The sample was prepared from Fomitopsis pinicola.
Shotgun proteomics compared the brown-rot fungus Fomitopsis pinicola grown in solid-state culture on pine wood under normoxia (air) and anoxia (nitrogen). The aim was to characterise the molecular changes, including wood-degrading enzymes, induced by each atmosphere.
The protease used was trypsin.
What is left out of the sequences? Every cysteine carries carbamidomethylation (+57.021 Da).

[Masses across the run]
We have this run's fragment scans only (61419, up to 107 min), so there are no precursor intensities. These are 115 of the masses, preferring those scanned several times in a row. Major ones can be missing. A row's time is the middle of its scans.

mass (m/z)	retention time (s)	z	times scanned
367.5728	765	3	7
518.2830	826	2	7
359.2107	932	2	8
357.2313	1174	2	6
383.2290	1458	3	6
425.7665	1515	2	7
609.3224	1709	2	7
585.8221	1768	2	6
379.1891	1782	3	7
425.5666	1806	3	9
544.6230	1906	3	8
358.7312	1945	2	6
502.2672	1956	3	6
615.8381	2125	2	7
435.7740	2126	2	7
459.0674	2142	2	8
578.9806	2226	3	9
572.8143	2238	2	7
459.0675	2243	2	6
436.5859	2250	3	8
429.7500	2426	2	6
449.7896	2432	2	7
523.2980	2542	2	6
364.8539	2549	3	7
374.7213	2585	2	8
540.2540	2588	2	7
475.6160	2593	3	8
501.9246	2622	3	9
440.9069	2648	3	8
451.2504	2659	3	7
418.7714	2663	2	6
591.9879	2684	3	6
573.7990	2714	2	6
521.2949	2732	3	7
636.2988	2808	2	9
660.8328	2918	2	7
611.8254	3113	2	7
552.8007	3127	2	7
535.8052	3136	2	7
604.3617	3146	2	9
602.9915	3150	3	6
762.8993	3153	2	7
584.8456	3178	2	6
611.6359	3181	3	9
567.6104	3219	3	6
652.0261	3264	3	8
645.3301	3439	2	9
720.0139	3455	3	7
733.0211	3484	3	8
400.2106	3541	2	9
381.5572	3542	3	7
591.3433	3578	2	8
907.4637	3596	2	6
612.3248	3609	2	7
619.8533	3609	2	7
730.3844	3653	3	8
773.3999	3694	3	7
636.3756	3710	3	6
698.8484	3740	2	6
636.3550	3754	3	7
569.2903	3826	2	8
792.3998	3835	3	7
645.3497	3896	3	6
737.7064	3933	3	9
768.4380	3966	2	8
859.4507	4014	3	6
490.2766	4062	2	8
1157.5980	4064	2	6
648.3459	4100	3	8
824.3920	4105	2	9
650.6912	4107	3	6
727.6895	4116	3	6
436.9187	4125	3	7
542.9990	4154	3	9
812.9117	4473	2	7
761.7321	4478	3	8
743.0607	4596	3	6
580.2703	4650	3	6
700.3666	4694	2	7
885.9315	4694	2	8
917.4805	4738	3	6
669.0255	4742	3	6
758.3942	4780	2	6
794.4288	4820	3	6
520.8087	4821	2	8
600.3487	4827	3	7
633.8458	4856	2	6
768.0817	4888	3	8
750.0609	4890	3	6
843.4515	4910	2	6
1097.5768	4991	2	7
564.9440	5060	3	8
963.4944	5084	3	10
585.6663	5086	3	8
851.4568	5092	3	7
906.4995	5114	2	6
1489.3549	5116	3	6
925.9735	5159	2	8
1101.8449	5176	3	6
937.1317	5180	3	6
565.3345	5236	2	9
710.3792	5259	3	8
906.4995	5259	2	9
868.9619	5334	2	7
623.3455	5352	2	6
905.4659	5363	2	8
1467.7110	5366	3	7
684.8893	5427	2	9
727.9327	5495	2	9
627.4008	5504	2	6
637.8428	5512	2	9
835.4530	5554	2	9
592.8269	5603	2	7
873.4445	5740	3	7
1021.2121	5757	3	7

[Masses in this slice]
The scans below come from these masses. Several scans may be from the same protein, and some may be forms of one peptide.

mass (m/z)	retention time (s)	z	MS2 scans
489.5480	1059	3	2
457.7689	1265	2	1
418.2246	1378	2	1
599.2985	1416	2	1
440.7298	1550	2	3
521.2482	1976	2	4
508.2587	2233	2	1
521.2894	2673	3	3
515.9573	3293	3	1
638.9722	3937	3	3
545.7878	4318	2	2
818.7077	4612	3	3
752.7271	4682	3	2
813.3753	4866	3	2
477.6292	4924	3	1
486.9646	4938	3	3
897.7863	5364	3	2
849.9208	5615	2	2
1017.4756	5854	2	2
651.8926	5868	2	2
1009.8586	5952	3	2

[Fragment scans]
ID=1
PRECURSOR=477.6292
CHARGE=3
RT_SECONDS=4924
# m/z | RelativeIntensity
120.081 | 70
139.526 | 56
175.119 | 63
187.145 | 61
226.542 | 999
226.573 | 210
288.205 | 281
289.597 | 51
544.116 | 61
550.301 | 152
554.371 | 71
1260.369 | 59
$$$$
Possible peptides:
1. KIGVVGLTLFDLR (90%)
From: NAD-binding protein (FOMPIDRAFT_148670, S8FSR0, Fomitopsis schrenkii)
Peak identities:
120.081  immonium F
175.119  y1
288.205  y2
550.301  y4
554.371  b6

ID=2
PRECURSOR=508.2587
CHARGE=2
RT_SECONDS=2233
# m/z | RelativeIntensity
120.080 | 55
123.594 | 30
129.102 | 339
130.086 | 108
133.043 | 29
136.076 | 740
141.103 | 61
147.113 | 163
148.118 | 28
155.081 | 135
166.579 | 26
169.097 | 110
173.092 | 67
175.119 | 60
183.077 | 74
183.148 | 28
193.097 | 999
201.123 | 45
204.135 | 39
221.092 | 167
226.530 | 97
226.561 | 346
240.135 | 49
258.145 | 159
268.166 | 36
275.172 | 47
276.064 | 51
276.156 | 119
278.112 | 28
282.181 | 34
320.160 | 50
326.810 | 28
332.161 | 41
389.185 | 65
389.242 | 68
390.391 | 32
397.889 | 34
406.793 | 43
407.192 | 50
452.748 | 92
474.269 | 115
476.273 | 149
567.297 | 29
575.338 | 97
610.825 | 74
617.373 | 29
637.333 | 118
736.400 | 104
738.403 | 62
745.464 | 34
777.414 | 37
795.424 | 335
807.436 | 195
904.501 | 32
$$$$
Possible peptides:
1. GYGYVSIEK (99%)
From: NAD-binding protein (FOMPIDRAFT_148670, S8FSR0, Fomitopsis schrenkii)
Peak identities:
129.102  y1-H2O
130.086  y1-NH3
136.076  immonium Y
147.113  y1
193.097  a2
201.123  int SI
221.092  b2
258.145  y2-H2O
276.156  y2
278.112  b3
320.160  int GYV
389.242  y3
407.192  int GYVS
476.273  y4
575.338  y5
738.403  y6
777.414  y7-H2O
795.424  y7

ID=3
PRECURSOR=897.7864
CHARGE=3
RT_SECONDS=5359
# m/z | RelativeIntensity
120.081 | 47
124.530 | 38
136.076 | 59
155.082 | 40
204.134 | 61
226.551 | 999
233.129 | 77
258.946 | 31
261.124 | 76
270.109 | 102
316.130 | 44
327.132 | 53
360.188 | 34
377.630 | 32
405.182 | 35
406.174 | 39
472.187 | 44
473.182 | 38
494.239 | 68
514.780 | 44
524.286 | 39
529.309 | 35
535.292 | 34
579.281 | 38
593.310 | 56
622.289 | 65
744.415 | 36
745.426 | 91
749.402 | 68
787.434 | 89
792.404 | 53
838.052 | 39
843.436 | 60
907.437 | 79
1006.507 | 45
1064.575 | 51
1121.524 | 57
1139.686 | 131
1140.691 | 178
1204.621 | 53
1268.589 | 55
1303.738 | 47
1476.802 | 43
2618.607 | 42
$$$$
Possible peptides:
1. EAHQLGLLTTPYVFDVDQAVAM[+15.9949]TR (90%)
From: TIM-barrel domain-containing protein (FOMPIDRAFT_1019943, S8DTQ8, Fomitopsis schrenkii)
Peak identities:
120.081  immonium F
136.076  immonium Y
406.174  y3-NH3
494.239  y4
524.286  b10-NH3²⁺
529.309  y5-CH4SO
579.281  b5
593.310  y5
622.289  int PYVFD
749.402  b7
792.404  y7
843.436  b15²⁺
907.437  y8
1006.507  y9
1064.575  b10
1121.524  y10
1268.589  y11

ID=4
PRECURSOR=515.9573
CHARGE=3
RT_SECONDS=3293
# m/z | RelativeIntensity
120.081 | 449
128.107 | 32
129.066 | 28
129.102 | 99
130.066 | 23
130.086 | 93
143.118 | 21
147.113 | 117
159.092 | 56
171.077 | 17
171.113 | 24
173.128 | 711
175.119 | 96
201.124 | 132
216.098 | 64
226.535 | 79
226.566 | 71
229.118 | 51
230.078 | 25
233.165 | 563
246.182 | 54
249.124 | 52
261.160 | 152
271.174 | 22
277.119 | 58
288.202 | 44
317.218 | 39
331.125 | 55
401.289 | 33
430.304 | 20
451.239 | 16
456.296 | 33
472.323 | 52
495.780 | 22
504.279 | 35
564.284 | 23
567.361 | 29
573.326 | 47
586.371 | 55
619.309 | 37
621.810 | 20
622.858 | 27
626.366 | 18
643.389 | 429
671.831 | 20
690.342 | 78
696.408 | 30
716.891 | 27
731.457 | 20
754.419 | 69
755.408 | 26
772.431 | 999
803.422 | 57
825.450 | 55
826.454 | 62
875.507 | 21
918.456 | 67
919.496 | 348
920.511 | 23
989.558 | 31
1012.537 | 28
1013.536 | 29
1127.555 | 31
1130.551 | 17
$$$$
Possible peptides:
1. LGMVGVNGSKFPAIR (90%)
From: NAD-binding protein (FOMPIDRAFT_148670, S8FSR0, Fomitopsis schrenkii)
Peak identities:
120.081  immonium F
143.118  a2
171.113  b2
175.119  y1
271.174  y2-NH3
288.202  y2
456.296  y4
573.326  y11²⁺
622.858  y12²⁺
716.891  y14²⁺
731.457  y6
875.507  y8
989.558  y9
Further peaks fit a co-eluting peptide: SLTNDWEEHLAVK, charge 3, m/z 514.59; its peaks: y1 147.113, b2 201.124, y2 246.182, y3 317.218, y4 430.304, y5 567.361, y6 696.408, y7 825.450

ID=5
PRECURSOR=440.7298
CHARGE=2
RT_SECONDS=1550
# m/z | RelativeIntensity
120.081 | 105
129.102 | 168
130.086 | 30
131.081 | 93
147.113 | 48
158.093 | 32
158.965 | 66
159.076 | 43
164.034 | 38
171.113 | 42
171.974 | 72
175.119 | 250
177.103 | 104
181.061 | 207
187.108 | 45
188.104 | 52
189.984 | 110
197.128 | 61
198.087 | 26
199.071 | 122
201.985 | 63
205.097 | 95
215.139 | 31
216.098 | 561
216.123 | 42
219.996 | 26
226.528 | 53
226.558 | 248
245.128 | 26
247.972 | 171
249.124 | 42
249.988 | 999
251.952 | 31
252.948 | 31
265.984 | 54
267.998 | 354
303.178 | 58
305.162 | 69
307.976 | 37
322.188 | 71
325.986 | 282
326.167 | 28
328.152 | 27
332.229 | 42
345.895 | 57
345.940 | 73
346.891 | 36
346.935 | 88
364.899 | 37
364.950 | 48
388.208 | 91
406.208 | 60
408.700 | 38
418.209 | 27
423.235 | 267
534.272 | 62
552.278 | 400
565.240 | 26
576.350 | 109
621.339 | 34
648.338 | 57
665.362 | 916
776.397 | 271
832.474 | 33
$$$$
Possible peptides:
1. SQLETFR (95%)
From: NAD-binding protein (FOMPIDRAFT_148670, S8FSR0, Fomitopsis schrenkii)
Peak identities:
120.081  immonium F
158.093  y1-NH3
175.119  y1
188.104  a2
198.087  b2-H2O
199.071  b2-NH3
216.098  b2
249.124  int TF
305.162  y2-NH3
322.188  y2
388.208  y6-H2O²⁺
406.208  y3-NH3
423.235  y3
534.272  y4-H2O
552.278  y4
648.338  y5-NH3
665.362  y5
776.397  y6-NH3

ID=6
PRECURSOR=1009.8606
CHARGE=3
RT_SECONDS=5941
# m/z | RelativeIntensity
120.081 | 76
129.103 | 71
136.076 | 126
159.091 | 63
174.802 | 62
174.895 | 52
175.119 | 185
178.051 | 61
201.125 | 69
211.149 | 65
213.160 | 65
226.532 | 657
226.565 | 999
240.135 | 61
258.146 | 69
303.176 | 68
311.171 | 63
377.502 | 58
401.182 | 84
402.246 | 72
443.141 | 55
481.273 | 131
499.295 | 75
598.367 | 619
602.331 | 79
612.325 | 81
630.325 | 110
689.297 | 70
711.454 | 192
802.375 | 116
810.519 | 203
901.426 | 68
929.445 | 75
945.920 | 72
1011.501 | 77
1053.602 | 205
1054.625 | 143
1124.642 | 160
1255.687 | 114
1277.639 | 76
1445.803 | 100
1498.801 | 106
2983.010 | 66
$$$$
Possible peptides:
1. GSLAGLMPYGDANAIVLEMANEVLPVVQR (90%)
From: TIM-barrel domain-containing protein (FOMPIDRAFT_1019943, S8DTQ8, Fomitopsis schrenkii)
Peak identities:
136.076  immonium Y
175.119  y1
201.125  int SL
213.160  int IV
240.135  b3-H2O
258.146  b3
303.176  y2
311.171  b4-H2O
402.246  y3
481.273  b6-H2O
499.295  b6
598.367  y5
602.331  a7
612.325  b7-H2O
630.325  b7
711.454  y6
810.519  y7
929.445  b10-H2O
1053.602  y9
1124.642  y10
1255.687  y11

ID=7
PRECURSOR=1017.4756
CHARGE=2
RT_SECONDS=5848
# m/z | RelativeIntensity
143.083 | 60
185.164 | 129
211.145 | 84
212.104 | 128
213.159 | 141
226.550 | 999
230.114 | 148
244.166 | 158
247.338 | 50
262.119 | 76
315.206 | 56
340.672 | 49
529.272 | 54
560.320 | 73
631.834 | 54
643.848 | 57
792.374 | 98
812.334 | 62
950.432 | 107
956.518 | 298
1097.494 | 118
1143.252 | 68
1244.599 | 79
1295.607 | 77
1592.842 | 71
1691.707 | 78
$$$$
Possible peptides:
1. AASLGEFNFFSAWM[+15.9949]SQPK (90%)
From: NAD-binding protein (FOMPIDRAFT_148670, S8FSR0, Fomitopsis schrenkii)
Peak identities:
143.083  b2
212.104  b3-H2O
230.114  b3
244.166  y2
529.272  b6
792.374  y6
950.432  y8
1097.494  y9
1244.599  y10

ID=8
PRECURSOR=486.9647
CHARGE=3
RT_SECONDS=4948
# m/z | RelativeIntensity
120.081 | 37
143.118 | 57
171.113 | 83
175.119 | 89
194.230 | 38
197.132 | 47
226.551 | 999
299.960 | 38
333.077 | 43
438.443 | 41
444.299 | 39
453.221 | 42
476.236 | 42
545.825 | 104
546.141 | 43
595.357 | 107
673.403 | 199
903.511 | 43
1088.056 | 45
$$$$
Possible peptides:
1. IGVVGLTLFDLRR (99%)
From: NAD-binding protein (FOMPIDRAFT_148670, S8FSR0, Fomitopsis schrenkii)
Peak identities:
120.081  immonium F
143.118  a2
171.113  b2
175.119  y1
444.299  y3
545.825  y9²⁺
595.357  y10²⁺
673.403  y12²⁺
903.511  y7-NH3

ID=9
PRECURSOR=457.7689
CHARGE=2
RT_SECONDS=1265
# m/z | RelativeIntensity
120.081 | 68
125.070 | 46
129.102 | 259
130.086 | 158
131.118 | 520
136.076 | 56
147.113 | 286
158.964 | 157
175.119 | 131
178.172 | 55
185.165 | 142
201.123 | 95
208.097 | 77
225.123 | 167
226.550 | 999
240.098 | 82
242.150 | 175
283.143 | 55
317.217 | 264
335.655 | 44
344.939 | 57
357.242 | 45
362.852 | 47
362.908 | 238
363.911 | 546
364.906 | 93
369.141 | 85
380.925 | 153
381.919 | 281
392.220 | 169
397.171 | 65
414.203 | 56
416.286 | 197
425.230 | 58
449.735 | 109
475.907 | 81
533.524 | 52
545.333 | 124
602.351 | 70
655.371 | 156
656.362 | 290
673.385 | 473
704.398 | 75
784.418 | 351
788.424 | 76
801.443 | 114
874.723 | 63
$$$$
Possible peptides:
1. LQQEVGIK (99%)
From: Cobalamin-independent methionine synthase MetE C-terminal/archaeal domain-containing protein (FOMPIDRAFT_1022060, S8EFN1, Fomitopsis schrenkii)
Peak identities:
129.102  y1-H2O
130.086  y1-NH3
147.113  y1
225.123  b2-NH3
242.150  b2
317.217  y3
392.220  y7-H2O²⁺
416.286  y4
545.333  y5
655.371  y6-H2O
656.362  y6-NH3
673.385  y6
784.418  y7-NH3
801.443  y7

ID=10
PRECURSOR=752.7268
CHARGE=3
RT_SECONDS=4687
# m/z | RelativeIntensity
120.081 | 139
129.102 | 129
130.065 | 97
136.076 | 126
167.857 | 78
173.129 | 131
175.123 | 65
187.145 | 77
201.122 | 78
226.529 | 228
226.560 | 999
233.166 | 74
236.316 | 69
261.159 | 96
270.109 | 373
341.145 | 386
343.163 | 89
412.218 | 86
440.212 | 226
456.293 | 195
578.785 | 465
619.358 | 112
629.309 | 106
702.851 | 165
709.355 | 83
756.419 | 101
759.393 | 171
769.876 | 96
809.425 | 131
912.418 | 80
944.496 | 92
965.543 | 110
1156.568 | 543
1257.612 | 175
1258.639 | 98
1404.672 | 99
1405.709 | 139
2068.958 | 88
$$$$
Possible peptides:
1. LSPGDAVVIFTPDSTHYPIAR (90%)
From: NAD-binding protein (FOMPIDRAFT_148670, S8FSR0, Fomitopsis schrenkii)
Peak identities:
120.081  immonium F
136.076  immonium Y
173.129  a2
201.122  b2
233.166  int IF-CO
261.159  int IF
270.109  int PGD
341.145  int PGDA
343.163  int GDAV
440.212  int PGDAV
456.293  y4
578.785  y10²⁺
619.358  y5
629.309  y11²⁺
702.851  y12²⁺
756.419  y6
759.393  y13²⁺
944.496  y8
1156.568  y10
1257.612  y11
1404.672  y12

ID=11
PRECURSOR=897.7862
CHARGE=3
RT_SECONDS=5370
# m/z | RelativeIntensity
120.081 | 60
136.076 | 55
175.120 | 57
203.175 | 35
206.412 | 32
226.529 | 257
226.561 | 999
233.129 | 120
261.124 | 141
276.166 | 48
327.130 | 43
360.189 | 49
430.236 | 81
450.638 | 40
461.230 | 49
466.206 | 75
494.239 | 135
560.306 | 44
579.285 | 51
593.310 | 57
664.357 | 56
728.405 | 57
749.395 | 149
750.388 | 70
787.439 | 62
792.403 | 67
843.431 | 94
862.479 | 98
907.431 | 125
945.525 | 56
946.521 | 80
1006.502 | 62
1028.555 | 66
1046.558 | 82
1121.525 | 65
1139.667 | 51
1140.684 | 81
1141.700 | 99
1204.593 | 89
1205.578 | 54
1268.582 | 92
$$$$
The same precursor as scan 3 and at about the same time. The peaks in common include that scan's b7, b15²⁺, y4, y5, y7, y8, y9 and y10.
Possible peptides:
1. EAHQLGLLTTPYVFDVDQAVAM[+15.9949]TR (99%)
From: TIM-barrel domain-containing protein (FOMPIDRAFT_1019943, S8DTQ8, Fomitopsis schrenkii)
Peak identities:
120.081  immonium F
136.076  immonium Y
175.120  y1
276.166  y2
360.189  int PYV
466.206  b4
494.239  y4
579.285  b5
593.310  y5
728.405  y7-CH4SO
749.395  b7
792.403  y7
843.431  b15²⁺
862.479  b8
907.431  y8
945.525  b9-H2O
1006.502  y9
1046.558  b10-H2O
1121.525  y10
1204.593  y11-CH4SO

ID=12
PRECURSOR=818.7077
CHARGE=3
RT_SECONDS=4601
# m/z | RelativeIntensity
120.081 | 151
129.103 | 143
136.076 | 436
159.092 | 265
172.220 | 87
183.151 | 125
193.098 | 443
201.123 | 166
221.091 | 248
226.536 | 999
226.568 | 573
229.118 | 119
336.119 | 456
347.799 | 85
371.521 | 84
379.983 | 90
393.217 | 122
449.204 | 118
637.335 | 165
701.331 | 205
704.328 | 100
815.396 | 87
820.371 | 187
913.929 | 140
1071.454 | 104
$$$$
Possible peptides:
1. GYDIVQDEAGKNWYNPFYM[+15.9949]K (90%)
From: NAD-binding protein (FOMPIDRAFT_148670, S8FSR0, Fomitopsis schrenkii)
Peak identities:
120.081  immonium F
129.103  y1-H2O
136.076  immonium Y
159.092  immonium W
193.098  a2
201.123  int DI-CO
221.091  b2
229.118  int DI
336.119  b3
449.204  b4
637.335  y5-CH4SO
701.331  y5
820.371  b14²⁺

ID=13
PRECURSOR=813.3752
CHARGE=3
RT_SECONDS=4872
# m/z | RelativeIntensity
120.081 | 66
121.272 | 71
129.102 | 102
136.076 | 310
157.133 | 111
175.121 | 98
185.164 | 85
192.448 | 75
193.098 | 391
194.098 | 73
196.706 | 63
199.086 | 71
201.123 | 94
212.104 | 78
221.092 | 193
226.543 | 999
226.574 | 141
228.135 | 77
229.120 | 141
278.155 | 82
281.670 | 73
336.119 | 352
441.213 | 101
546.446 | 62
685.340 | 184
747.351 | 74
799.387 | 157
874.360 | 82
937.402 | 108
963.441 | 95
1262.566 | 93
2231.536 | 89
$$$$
Against scan 12, the neutral mass is about 16.00 Da lighter. Shared peaks include that scan's b2 and b3. Moved by the same mass: that scan's y5 to 685.340.
Possible peptides:
1. GYDIVQDEAGKNWYNPFYMK (90%)
From: NAD-binding protein (FOMPIDRAFT_148670, S8FSR0, Fomitopsis schrenkii)
Peak identities:
120.081  immonium F
129.102  y1-H2O
136.076  immonium Y
193.098  a2
201.123  int DI-CO
212.104  int NP
221.092  b2
228.135  int VQ
229.120  int DI
278.155  y2
336.119  b3
441.213  y3
685.340  y5
799.387  y6
937.402  y15-NH3²⁺
1262.566  y9

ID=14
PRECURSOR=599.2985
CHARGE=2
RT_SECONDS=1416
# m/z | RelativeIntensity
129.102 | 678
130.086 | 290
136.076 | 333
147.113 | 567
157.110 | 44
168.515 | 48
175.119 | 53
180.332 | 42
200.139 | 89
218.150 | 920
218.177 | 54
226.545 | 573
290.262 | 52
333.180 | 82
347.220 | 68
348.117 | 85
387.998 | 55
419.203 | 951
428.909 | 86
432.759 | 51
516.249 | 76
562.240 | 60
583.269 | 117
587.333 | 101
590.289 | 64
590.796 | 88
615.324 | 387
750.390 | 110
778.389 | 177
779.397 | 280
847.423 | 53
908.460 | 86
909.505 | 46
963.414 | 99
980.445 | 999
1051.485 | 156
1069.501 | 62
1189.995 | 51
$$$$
Possible peptides:
1. RFDPVYSDAK (99%)
From: NAD-binding protein (FOMPIDRAFT_148670, S8FSR0, Fomitopsis schrenkii)
Peak identities:
129.102  y1-H2O
130.086  y1-NH3
136.076  immonium Y
147.113  y1
200.139  y2-H2O
218.150  y2
333.180  y3
419.203  b3
583.269  y5
587.333  a5
590.289  p-H2O²⁺
590.796  p-H2O²⁺ M+1
615.324  b5
750.390  a6
778.389  b6
779.397  y7
963.414  b8-NH3
980.445  b8
1051.485  b9

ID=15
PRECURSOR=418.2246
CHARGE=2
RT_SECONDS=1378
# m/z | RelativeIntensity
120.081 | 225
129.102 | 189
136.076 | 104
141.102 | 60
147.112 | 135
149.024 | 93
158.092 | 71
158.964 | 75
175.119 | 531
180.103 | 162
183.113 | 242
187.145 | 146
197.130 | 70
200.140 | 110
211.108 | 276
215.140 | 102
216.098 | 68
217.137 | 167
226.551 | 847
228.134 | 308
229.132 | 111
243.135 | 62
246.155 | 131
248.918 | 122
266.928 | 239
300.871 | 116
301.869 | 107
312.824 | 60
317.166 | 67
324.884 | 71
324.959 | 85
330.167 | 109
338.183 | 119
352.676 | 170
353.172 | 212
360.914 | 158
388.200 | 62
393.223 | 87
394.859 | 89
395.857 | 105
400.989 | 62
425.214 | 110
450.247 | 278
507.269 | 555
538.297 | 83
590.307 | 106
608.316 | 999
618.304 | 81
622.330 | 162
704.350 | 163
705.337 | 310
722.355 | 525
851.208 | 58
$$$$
Possible peptides:
1. LNTGGFAR (99%)
From: Cupin type-1 domain-containing protein (FOMPIDRAFT_281600, S8EDF3, Fomitopsis schrenkii)
Peak identities:
120.081  immonium F
158.092  y1-NH3
175.119  y1
200.140  a2
211.108  b2-NH3
216.098  int NT
228.134  b2
229.132  y2-NH3
246.155  y2
352.676  y7-H2O²⁺
353.172  y7-NH3²⁺
393.223  y3
425.214  b5-H2O
450.247  y4
507.269  y5
590.307  y6-H2O
608.316  y6
704.350  y7-H2O
705.337  y7-NH3
722.355  y7

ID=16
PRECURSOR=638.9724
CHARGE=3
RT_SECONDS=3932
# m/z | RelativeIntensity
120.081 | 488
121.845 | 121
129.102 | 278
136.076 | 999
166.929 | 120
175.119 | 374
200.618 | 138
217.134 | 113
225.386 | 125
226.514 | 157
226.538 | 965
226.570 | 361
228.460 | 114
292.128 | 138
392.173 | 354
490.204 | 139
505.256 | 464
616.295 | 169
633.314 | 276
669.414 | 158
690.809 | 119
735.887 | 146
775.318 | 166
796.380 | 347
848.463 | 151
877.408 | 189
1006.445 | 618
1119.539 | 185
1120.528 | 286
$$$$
Possible peptides:
1. AYREEIDELYQLGCR (99%)
From: Cobalamin-independent methionine synthase MetE C-terminal/archaeal domain-containing protein (FOMPIDRAFT_1022060, S8EFN1, Fomitopsis schrenkii)
Peak identities:
136.076  immonium Y
175.119  y1
292.128  int YQ
392.173  y3
505.256  y4
616.295  y5-NH3
633.314  y5
796.380  y6
877.408  b7
1006.445  b8
1119.539  b9

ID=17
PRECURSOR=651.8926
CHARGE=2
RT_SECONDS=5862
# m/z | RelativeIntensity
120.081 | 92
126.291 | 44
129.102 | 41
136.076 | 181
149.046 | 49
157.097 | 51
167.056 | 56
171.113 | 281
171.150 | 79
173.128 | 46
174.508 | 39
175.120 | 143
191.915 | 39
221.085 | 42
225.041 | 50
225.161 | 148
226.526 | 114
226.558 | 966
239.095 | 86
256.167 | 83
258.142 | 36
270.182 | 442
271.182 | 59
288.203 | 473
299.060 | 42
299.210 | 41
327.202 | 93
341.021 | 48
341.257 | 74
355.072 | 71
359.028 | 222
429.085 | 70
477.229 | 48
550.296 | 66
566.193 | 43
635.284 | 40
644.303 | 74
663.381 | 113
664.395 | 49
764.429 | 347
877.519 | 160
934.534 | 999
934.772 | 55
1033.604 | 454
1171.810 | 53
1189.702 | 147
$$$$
Against scan 1, the neutral mass is about 128.10 Da lighter. The peaks in common include scan 1's y1, y2 and y4.
Possible peptides:
1. IGVVGLTLFDLR (99%)
From: NAD-binding protein (FOMPIDRAFT_148670, S8FSR0, Fomitopsis schrenkii)
Peak identities:
120.081  immonium F
129.102  int GV-CO
157.097  int GV
171.113  b2
175.120  y1
256.167  int GVV
270.182  b3
288.203  y2
550.296  y4
663.381  y5
764.429  y6
877.519  y7
934.534  y8
1033.604  y9
1189.702  y11

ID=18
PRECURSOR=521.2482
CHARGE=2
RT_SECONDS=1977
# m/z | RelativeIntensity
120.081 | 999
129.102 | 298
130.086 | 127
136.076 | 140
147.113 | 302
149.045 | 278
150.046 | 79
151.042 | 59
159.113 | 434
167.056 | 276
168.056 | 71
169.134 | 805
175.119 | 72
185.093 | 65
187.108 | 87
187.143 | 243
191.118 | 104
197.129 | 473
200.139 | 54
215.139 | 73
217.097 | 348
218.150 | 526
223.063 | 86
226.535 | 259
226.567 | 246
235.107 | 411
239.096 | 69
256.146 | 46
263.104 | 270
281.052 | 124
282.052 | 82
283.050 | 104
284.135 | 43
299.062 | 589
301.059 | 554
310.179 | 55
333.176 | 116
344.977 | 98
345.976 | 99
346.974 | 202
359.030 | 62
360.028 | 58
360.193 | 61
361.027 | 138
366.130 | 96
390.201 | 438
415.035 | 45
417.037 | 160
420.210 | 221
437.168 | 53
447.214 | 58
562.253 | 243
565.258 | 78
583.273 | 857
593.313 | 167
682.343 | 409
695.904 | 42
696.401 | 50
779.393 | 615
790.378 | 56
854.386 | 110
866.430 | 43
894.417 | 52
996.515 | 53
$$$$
Compared with scan 14, the neutral mass is about 156.10 Da lighter. Shared peaks include scan 14's y1, y2, y3, y5 and y7. Shifted by that mass: scan 14's b3 to 263.104 (b2 here).
Possible peptides:
1. FDPVYSDAK (99%)
From: NAD-binding protein (FOMPIDRAFT_148670, S8FSR0, Fomitopsis schrenkii)
Peak identities:
120.081  immonium F
129.102  y1-H2O
130.086  y1-NH3
136.076  immonium Y
147.113  y1
169.134  int PV-CO
197.129  int PV
200.139  y2-H2O
218.150  y2
235.107  a2
263.104  b2
333.176  y3
360.193  int PVY
366.130  int YSD
390.201  y7²⁺
420.210  y4
437.168  int YSDA
562.253  int PVYSD
565.258  y5-H2O
583.273  y5
682.343  y6
779.393  y7
894.417  y8

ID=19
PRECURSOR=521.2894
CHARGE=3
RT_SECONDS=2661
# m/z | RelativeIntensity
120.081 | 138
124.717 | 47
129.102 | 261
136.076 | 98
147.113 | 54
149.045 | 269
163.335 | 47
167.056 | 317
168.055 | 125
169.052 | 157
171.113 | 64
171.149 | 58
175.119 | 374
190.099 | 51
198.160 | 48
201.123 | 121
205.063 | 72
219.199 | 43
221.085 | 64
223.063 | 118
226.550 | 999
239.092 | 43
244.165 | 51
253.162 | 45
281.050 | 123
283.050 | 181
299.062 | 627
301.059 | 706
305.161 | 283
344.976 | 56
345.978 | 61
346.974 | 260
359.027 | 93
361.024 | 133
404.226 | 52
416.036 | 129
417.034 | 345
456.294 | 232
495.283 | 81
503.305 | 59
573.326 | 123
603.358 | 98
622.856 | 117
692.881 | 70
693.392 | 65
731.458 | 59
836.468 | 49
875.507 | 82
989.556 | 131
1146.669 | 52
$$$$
Compared with scan 4, this peptide measures about 16.00 Da heavier. The peaks in common include scan 4's b2, y1, y4, y6, y8, y9, y11²⁺ and y12²⁺.
Possible peptides:
1. LGM[+15.9949]VGVNGSKFPAIR (99%)
From: NAD-binding protein (FOMPIDRAFT_148670, S8FSR0, Fomitopsis schrenkii)
Peak identities:
120.081  immonium F
171.113  b2
175.119  y1
456.294  y4
495.283  y9²⁺
573.326  y11²⁺
603.358  y5
622.856  y12²⁺
731.458  y6
875.507  y8
989.556  y9

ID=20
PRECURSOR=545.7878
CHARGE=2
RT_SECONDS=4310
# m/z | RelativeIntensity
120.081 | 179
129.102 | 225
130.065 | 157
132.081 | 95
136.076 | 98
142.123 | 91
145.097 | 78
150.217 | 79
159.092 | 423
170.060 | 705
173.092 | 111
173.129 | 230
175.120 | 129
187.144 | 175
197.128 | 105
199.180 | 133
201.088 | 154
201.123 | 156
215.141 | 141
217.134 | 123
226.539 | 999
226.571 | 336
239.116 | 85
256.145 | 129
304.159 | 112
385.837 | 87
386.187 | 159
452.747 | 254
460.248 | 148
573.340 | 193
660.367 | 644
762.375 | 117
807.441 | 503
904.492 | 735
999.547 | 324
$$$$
Possible peptides:
1. WPFSLSPTR (99%)
From: Cupin type-1 domain-containing protein (FOMPIDRAFT_281600, S8EDF3, Fomitopsis schrenkii)
Peak identities:
120.081  immonium F
159.092  immonium W
175.120  y1
256.145  a2
452.747  y8²⁺
460.248  y4
573.340  y5
660.367  y6
807.441  y7
904.492  y8

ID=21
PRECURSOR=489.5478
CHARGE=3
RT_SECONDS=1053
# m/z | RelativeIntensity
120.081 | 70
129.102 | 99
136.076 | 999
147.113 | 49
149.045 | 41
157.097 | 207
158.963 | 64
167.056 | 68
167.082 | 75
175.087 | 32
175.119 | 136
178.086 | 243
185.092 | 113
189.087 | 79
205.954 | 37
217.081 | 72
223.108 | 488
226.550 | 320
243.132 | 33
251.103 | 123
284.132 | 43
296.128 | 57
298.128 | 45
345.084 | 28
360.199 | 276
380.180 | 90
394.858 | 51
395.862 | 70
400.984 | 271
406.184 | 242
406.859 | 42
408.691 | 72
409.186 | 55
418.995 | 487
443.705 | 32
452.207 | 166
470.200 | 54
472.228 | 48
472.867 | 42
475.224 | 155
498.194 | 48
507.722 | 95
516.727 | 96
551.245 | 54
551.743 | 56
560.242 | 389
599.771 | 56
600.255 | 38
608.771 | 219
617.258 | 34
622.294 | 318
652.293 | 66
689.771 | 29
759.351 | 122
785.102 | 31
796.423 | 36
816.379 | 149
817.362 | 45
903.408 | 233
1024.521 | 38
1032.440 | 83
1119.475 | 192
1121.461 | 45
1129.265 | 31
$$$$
Possible peptides:
1. YSPSESGHFDGQR (99%)
From: NAD-binding protein (FOMPIDRAFT_148670, S8FSR0, Fomitopsis schrenkii)
Peak identities:
120.081  immonium F
136.076  immonium Y
157.097  int SP-CO
167.082  int SP-H2O
175.119  y1
185.092  int SP
189.087  int SE-CO
217.081  int SE
223.108  a2
251.103  b2
360.199  y3
380.180  y6²⁺
406.184  y11³⁺
408.691  y7²⁺
452.207  y8²⁺
475.224  y4
507.722  y9-H2O²⁺
516.727  y9²⁺
551.245  y10-H2O²⁺
551.743  y10-H2O²⁺ M+1
560.242  y10²⁺
599.771  y11-H2O²⁺
600.255  y11-NH3²⁺
608.771  y11²⁺
622.294  y5
652.293  y12²⁺
759.351  y6
816.379  y7
903.408  y8
1032.440  y9
1119.475  y10

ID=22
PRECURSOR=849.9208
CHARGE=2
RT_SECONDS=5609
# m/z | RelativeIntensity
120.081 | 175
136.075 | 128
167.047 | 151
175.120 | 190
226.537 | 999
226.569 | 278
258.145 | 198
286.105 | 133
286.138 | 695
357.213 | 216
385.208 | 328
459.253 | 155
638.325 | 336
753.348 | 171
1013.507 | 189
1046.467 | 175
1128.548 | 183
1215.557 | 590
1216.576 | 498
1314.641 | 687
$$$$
Possible peptides:
1. GDIVVSDFLDSVGGYR (99%)
From: ABC transporter domain-containing protein (FOMPIDRAFT_1030243, S8E848, Fomitopsis schrenkii)
Peak identities:
120.081  immonium F
136.075  immonium Y
175.120  y1
258.145  a3
286.138  b3
357.213  a4
385.208  b4
638.325  y6
753.348  y7
1013.507  y9
1128.548  y10
1215.557  y11
1314.641  y12

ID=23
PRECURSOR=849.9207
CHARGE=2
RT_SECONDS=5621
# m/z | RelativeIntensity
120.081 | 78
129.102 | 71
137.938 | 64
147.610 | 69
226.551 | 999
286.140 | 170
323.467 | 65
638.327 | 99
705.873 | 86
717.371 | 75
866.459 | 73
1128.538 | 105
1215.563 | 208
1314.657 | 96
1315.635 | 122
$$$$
Same precursor as scan 22 and at about the same time. Shared peaks include that scan's b3, y6, y10, y11 and y12.
Possible peptides:
1. GDIVVSDFLDSVGGYR (90%)
From: ABC transporter domain-containing protein (FOMPIDRAFT_1030243, S8E848, Fomitopsis schrenkii)
Peak identities:
120.081  immonium F
286.140  b3
638.327  y6
1128.538  y10
1215.563  y11
1314.657  y12

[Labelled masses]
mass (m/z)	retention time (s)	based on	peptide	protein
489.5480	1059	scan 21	YSPSESGHFDGQR	NAD-binding protein (S8FSR0)
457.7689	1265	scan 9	LQQEVGIK	Cobalamin-independent methionine synthase MetE C-terminal/archaeal domain-containing protein (S8EFN1)
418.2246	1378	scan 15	LNTGGFAR	Cupin type-1 domain-containing protein (S8EDF3)
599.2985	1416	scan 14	RFDPVYSDAK	NAD-binding protein (S8FSR0)
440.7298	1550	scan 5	SQLETFR	NAD-binding protein (S8FSR0)
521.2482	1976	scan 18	FDPVYSDAK	NAD-binding protein (S8FSR0)
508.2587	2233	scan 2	GYGYVSIEK	NAD-binding protein (S8FSR0)
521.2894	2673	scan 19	LGM[+15.9949]VGVNGSKFPAIR	NAD-binding protein (S8FSR0)
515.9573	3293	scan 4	LGMVGVNGSKFPAIR	NAD-binding protein (S8FSR0)
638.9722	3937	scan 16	AYREEIDELYQLGCR	Cobalamin-independent methionine synthase MetE C-terminal/archaeal domain-containing protein (S8EFN1)
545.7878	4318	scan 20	WPFSLSPTR	Cupin type-1 domain-containing protein (S8EDF3)
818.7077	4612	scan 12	GYDIVQDEAGKNWYNPFYM[+15.9949]K	NAD-binding protein (S8FSR0)
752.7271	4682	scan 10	LSPGDAVVIFTPDSTHYPIAR	NAD-binding protein (S8FSR0)
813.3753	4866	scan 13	GYDIVQDEAGKNWYNPFYMK	NAD-binding protein (S8FSR0)
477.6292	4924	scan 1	KIGVVGLTLFDLR	NAD-binding protein (S8FSR0)
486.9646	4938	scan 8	IGVVGLTLFDLRR	NAD-binding protein (S8FSR0)
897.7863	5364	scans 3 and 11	EAHQLGLLTTPYVFDVDQAVAM[+15.9949]TR	TIM-barrel domain-containing protein (S8DTQ8)
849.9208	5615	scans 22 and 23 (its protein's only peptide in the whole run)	GDIVVSDFLDSVGGYR	ABC transporter domain-containing protein (S8E848) (rests on one peptide)
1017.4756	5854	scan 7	AASLGEFNFFSAWM[+15.9949]SQPK	NAD-binding protein (S8FSR0)
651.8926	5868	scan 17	IGVVGLTLFDLR	NAD-binding protein (S8FSR0)
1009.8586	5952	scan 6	GSLAGLMPYGDANAIVLEMANEVLPVVQR	TIM-barrel domain-containing protein (S8DTQ8)

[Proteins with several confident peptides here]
- Scans 1, 2, 4, 5, 7, 8, 10, 12, 13, 14, 17, 18, 19 and 21: 12 peptides of NAD-binding protein (FOMPIDRAFT_148670, S8FSR0, Fomitopsis schrenkii). These scans cover residues 33-46, 53-67, 106-126, 169-178, 181-205 and 318-359 of its 420 residues.
- Scans 3, 6 and 11: 2 peptides of TIM-barrel domain-containing protein (FOMPIDRAFT_1019943, S8DTQ8, Fomitopsis schrenkii). These scans cover residues 60-88 and 152-175 of its 279 residues.
- Scans 9 and 16: 2 peptides of Cobalamin-independent methionine synthase MetE C-terminal/archaeal domain-containing protein (FOMPIDRAFT_1022060, S8EFN1, Fomitopsis schrenkii). These scans cover residues 54-61 and 186-200 of its 394 residues.
- Scans 15 and 20: 2 peptides of Cupin type-1 domain-containing protein (FOMPIDRAFT_281600, S8EDF3, Fomitopsis schrenkii). These scans cover residues 104-120 of its 440 residues.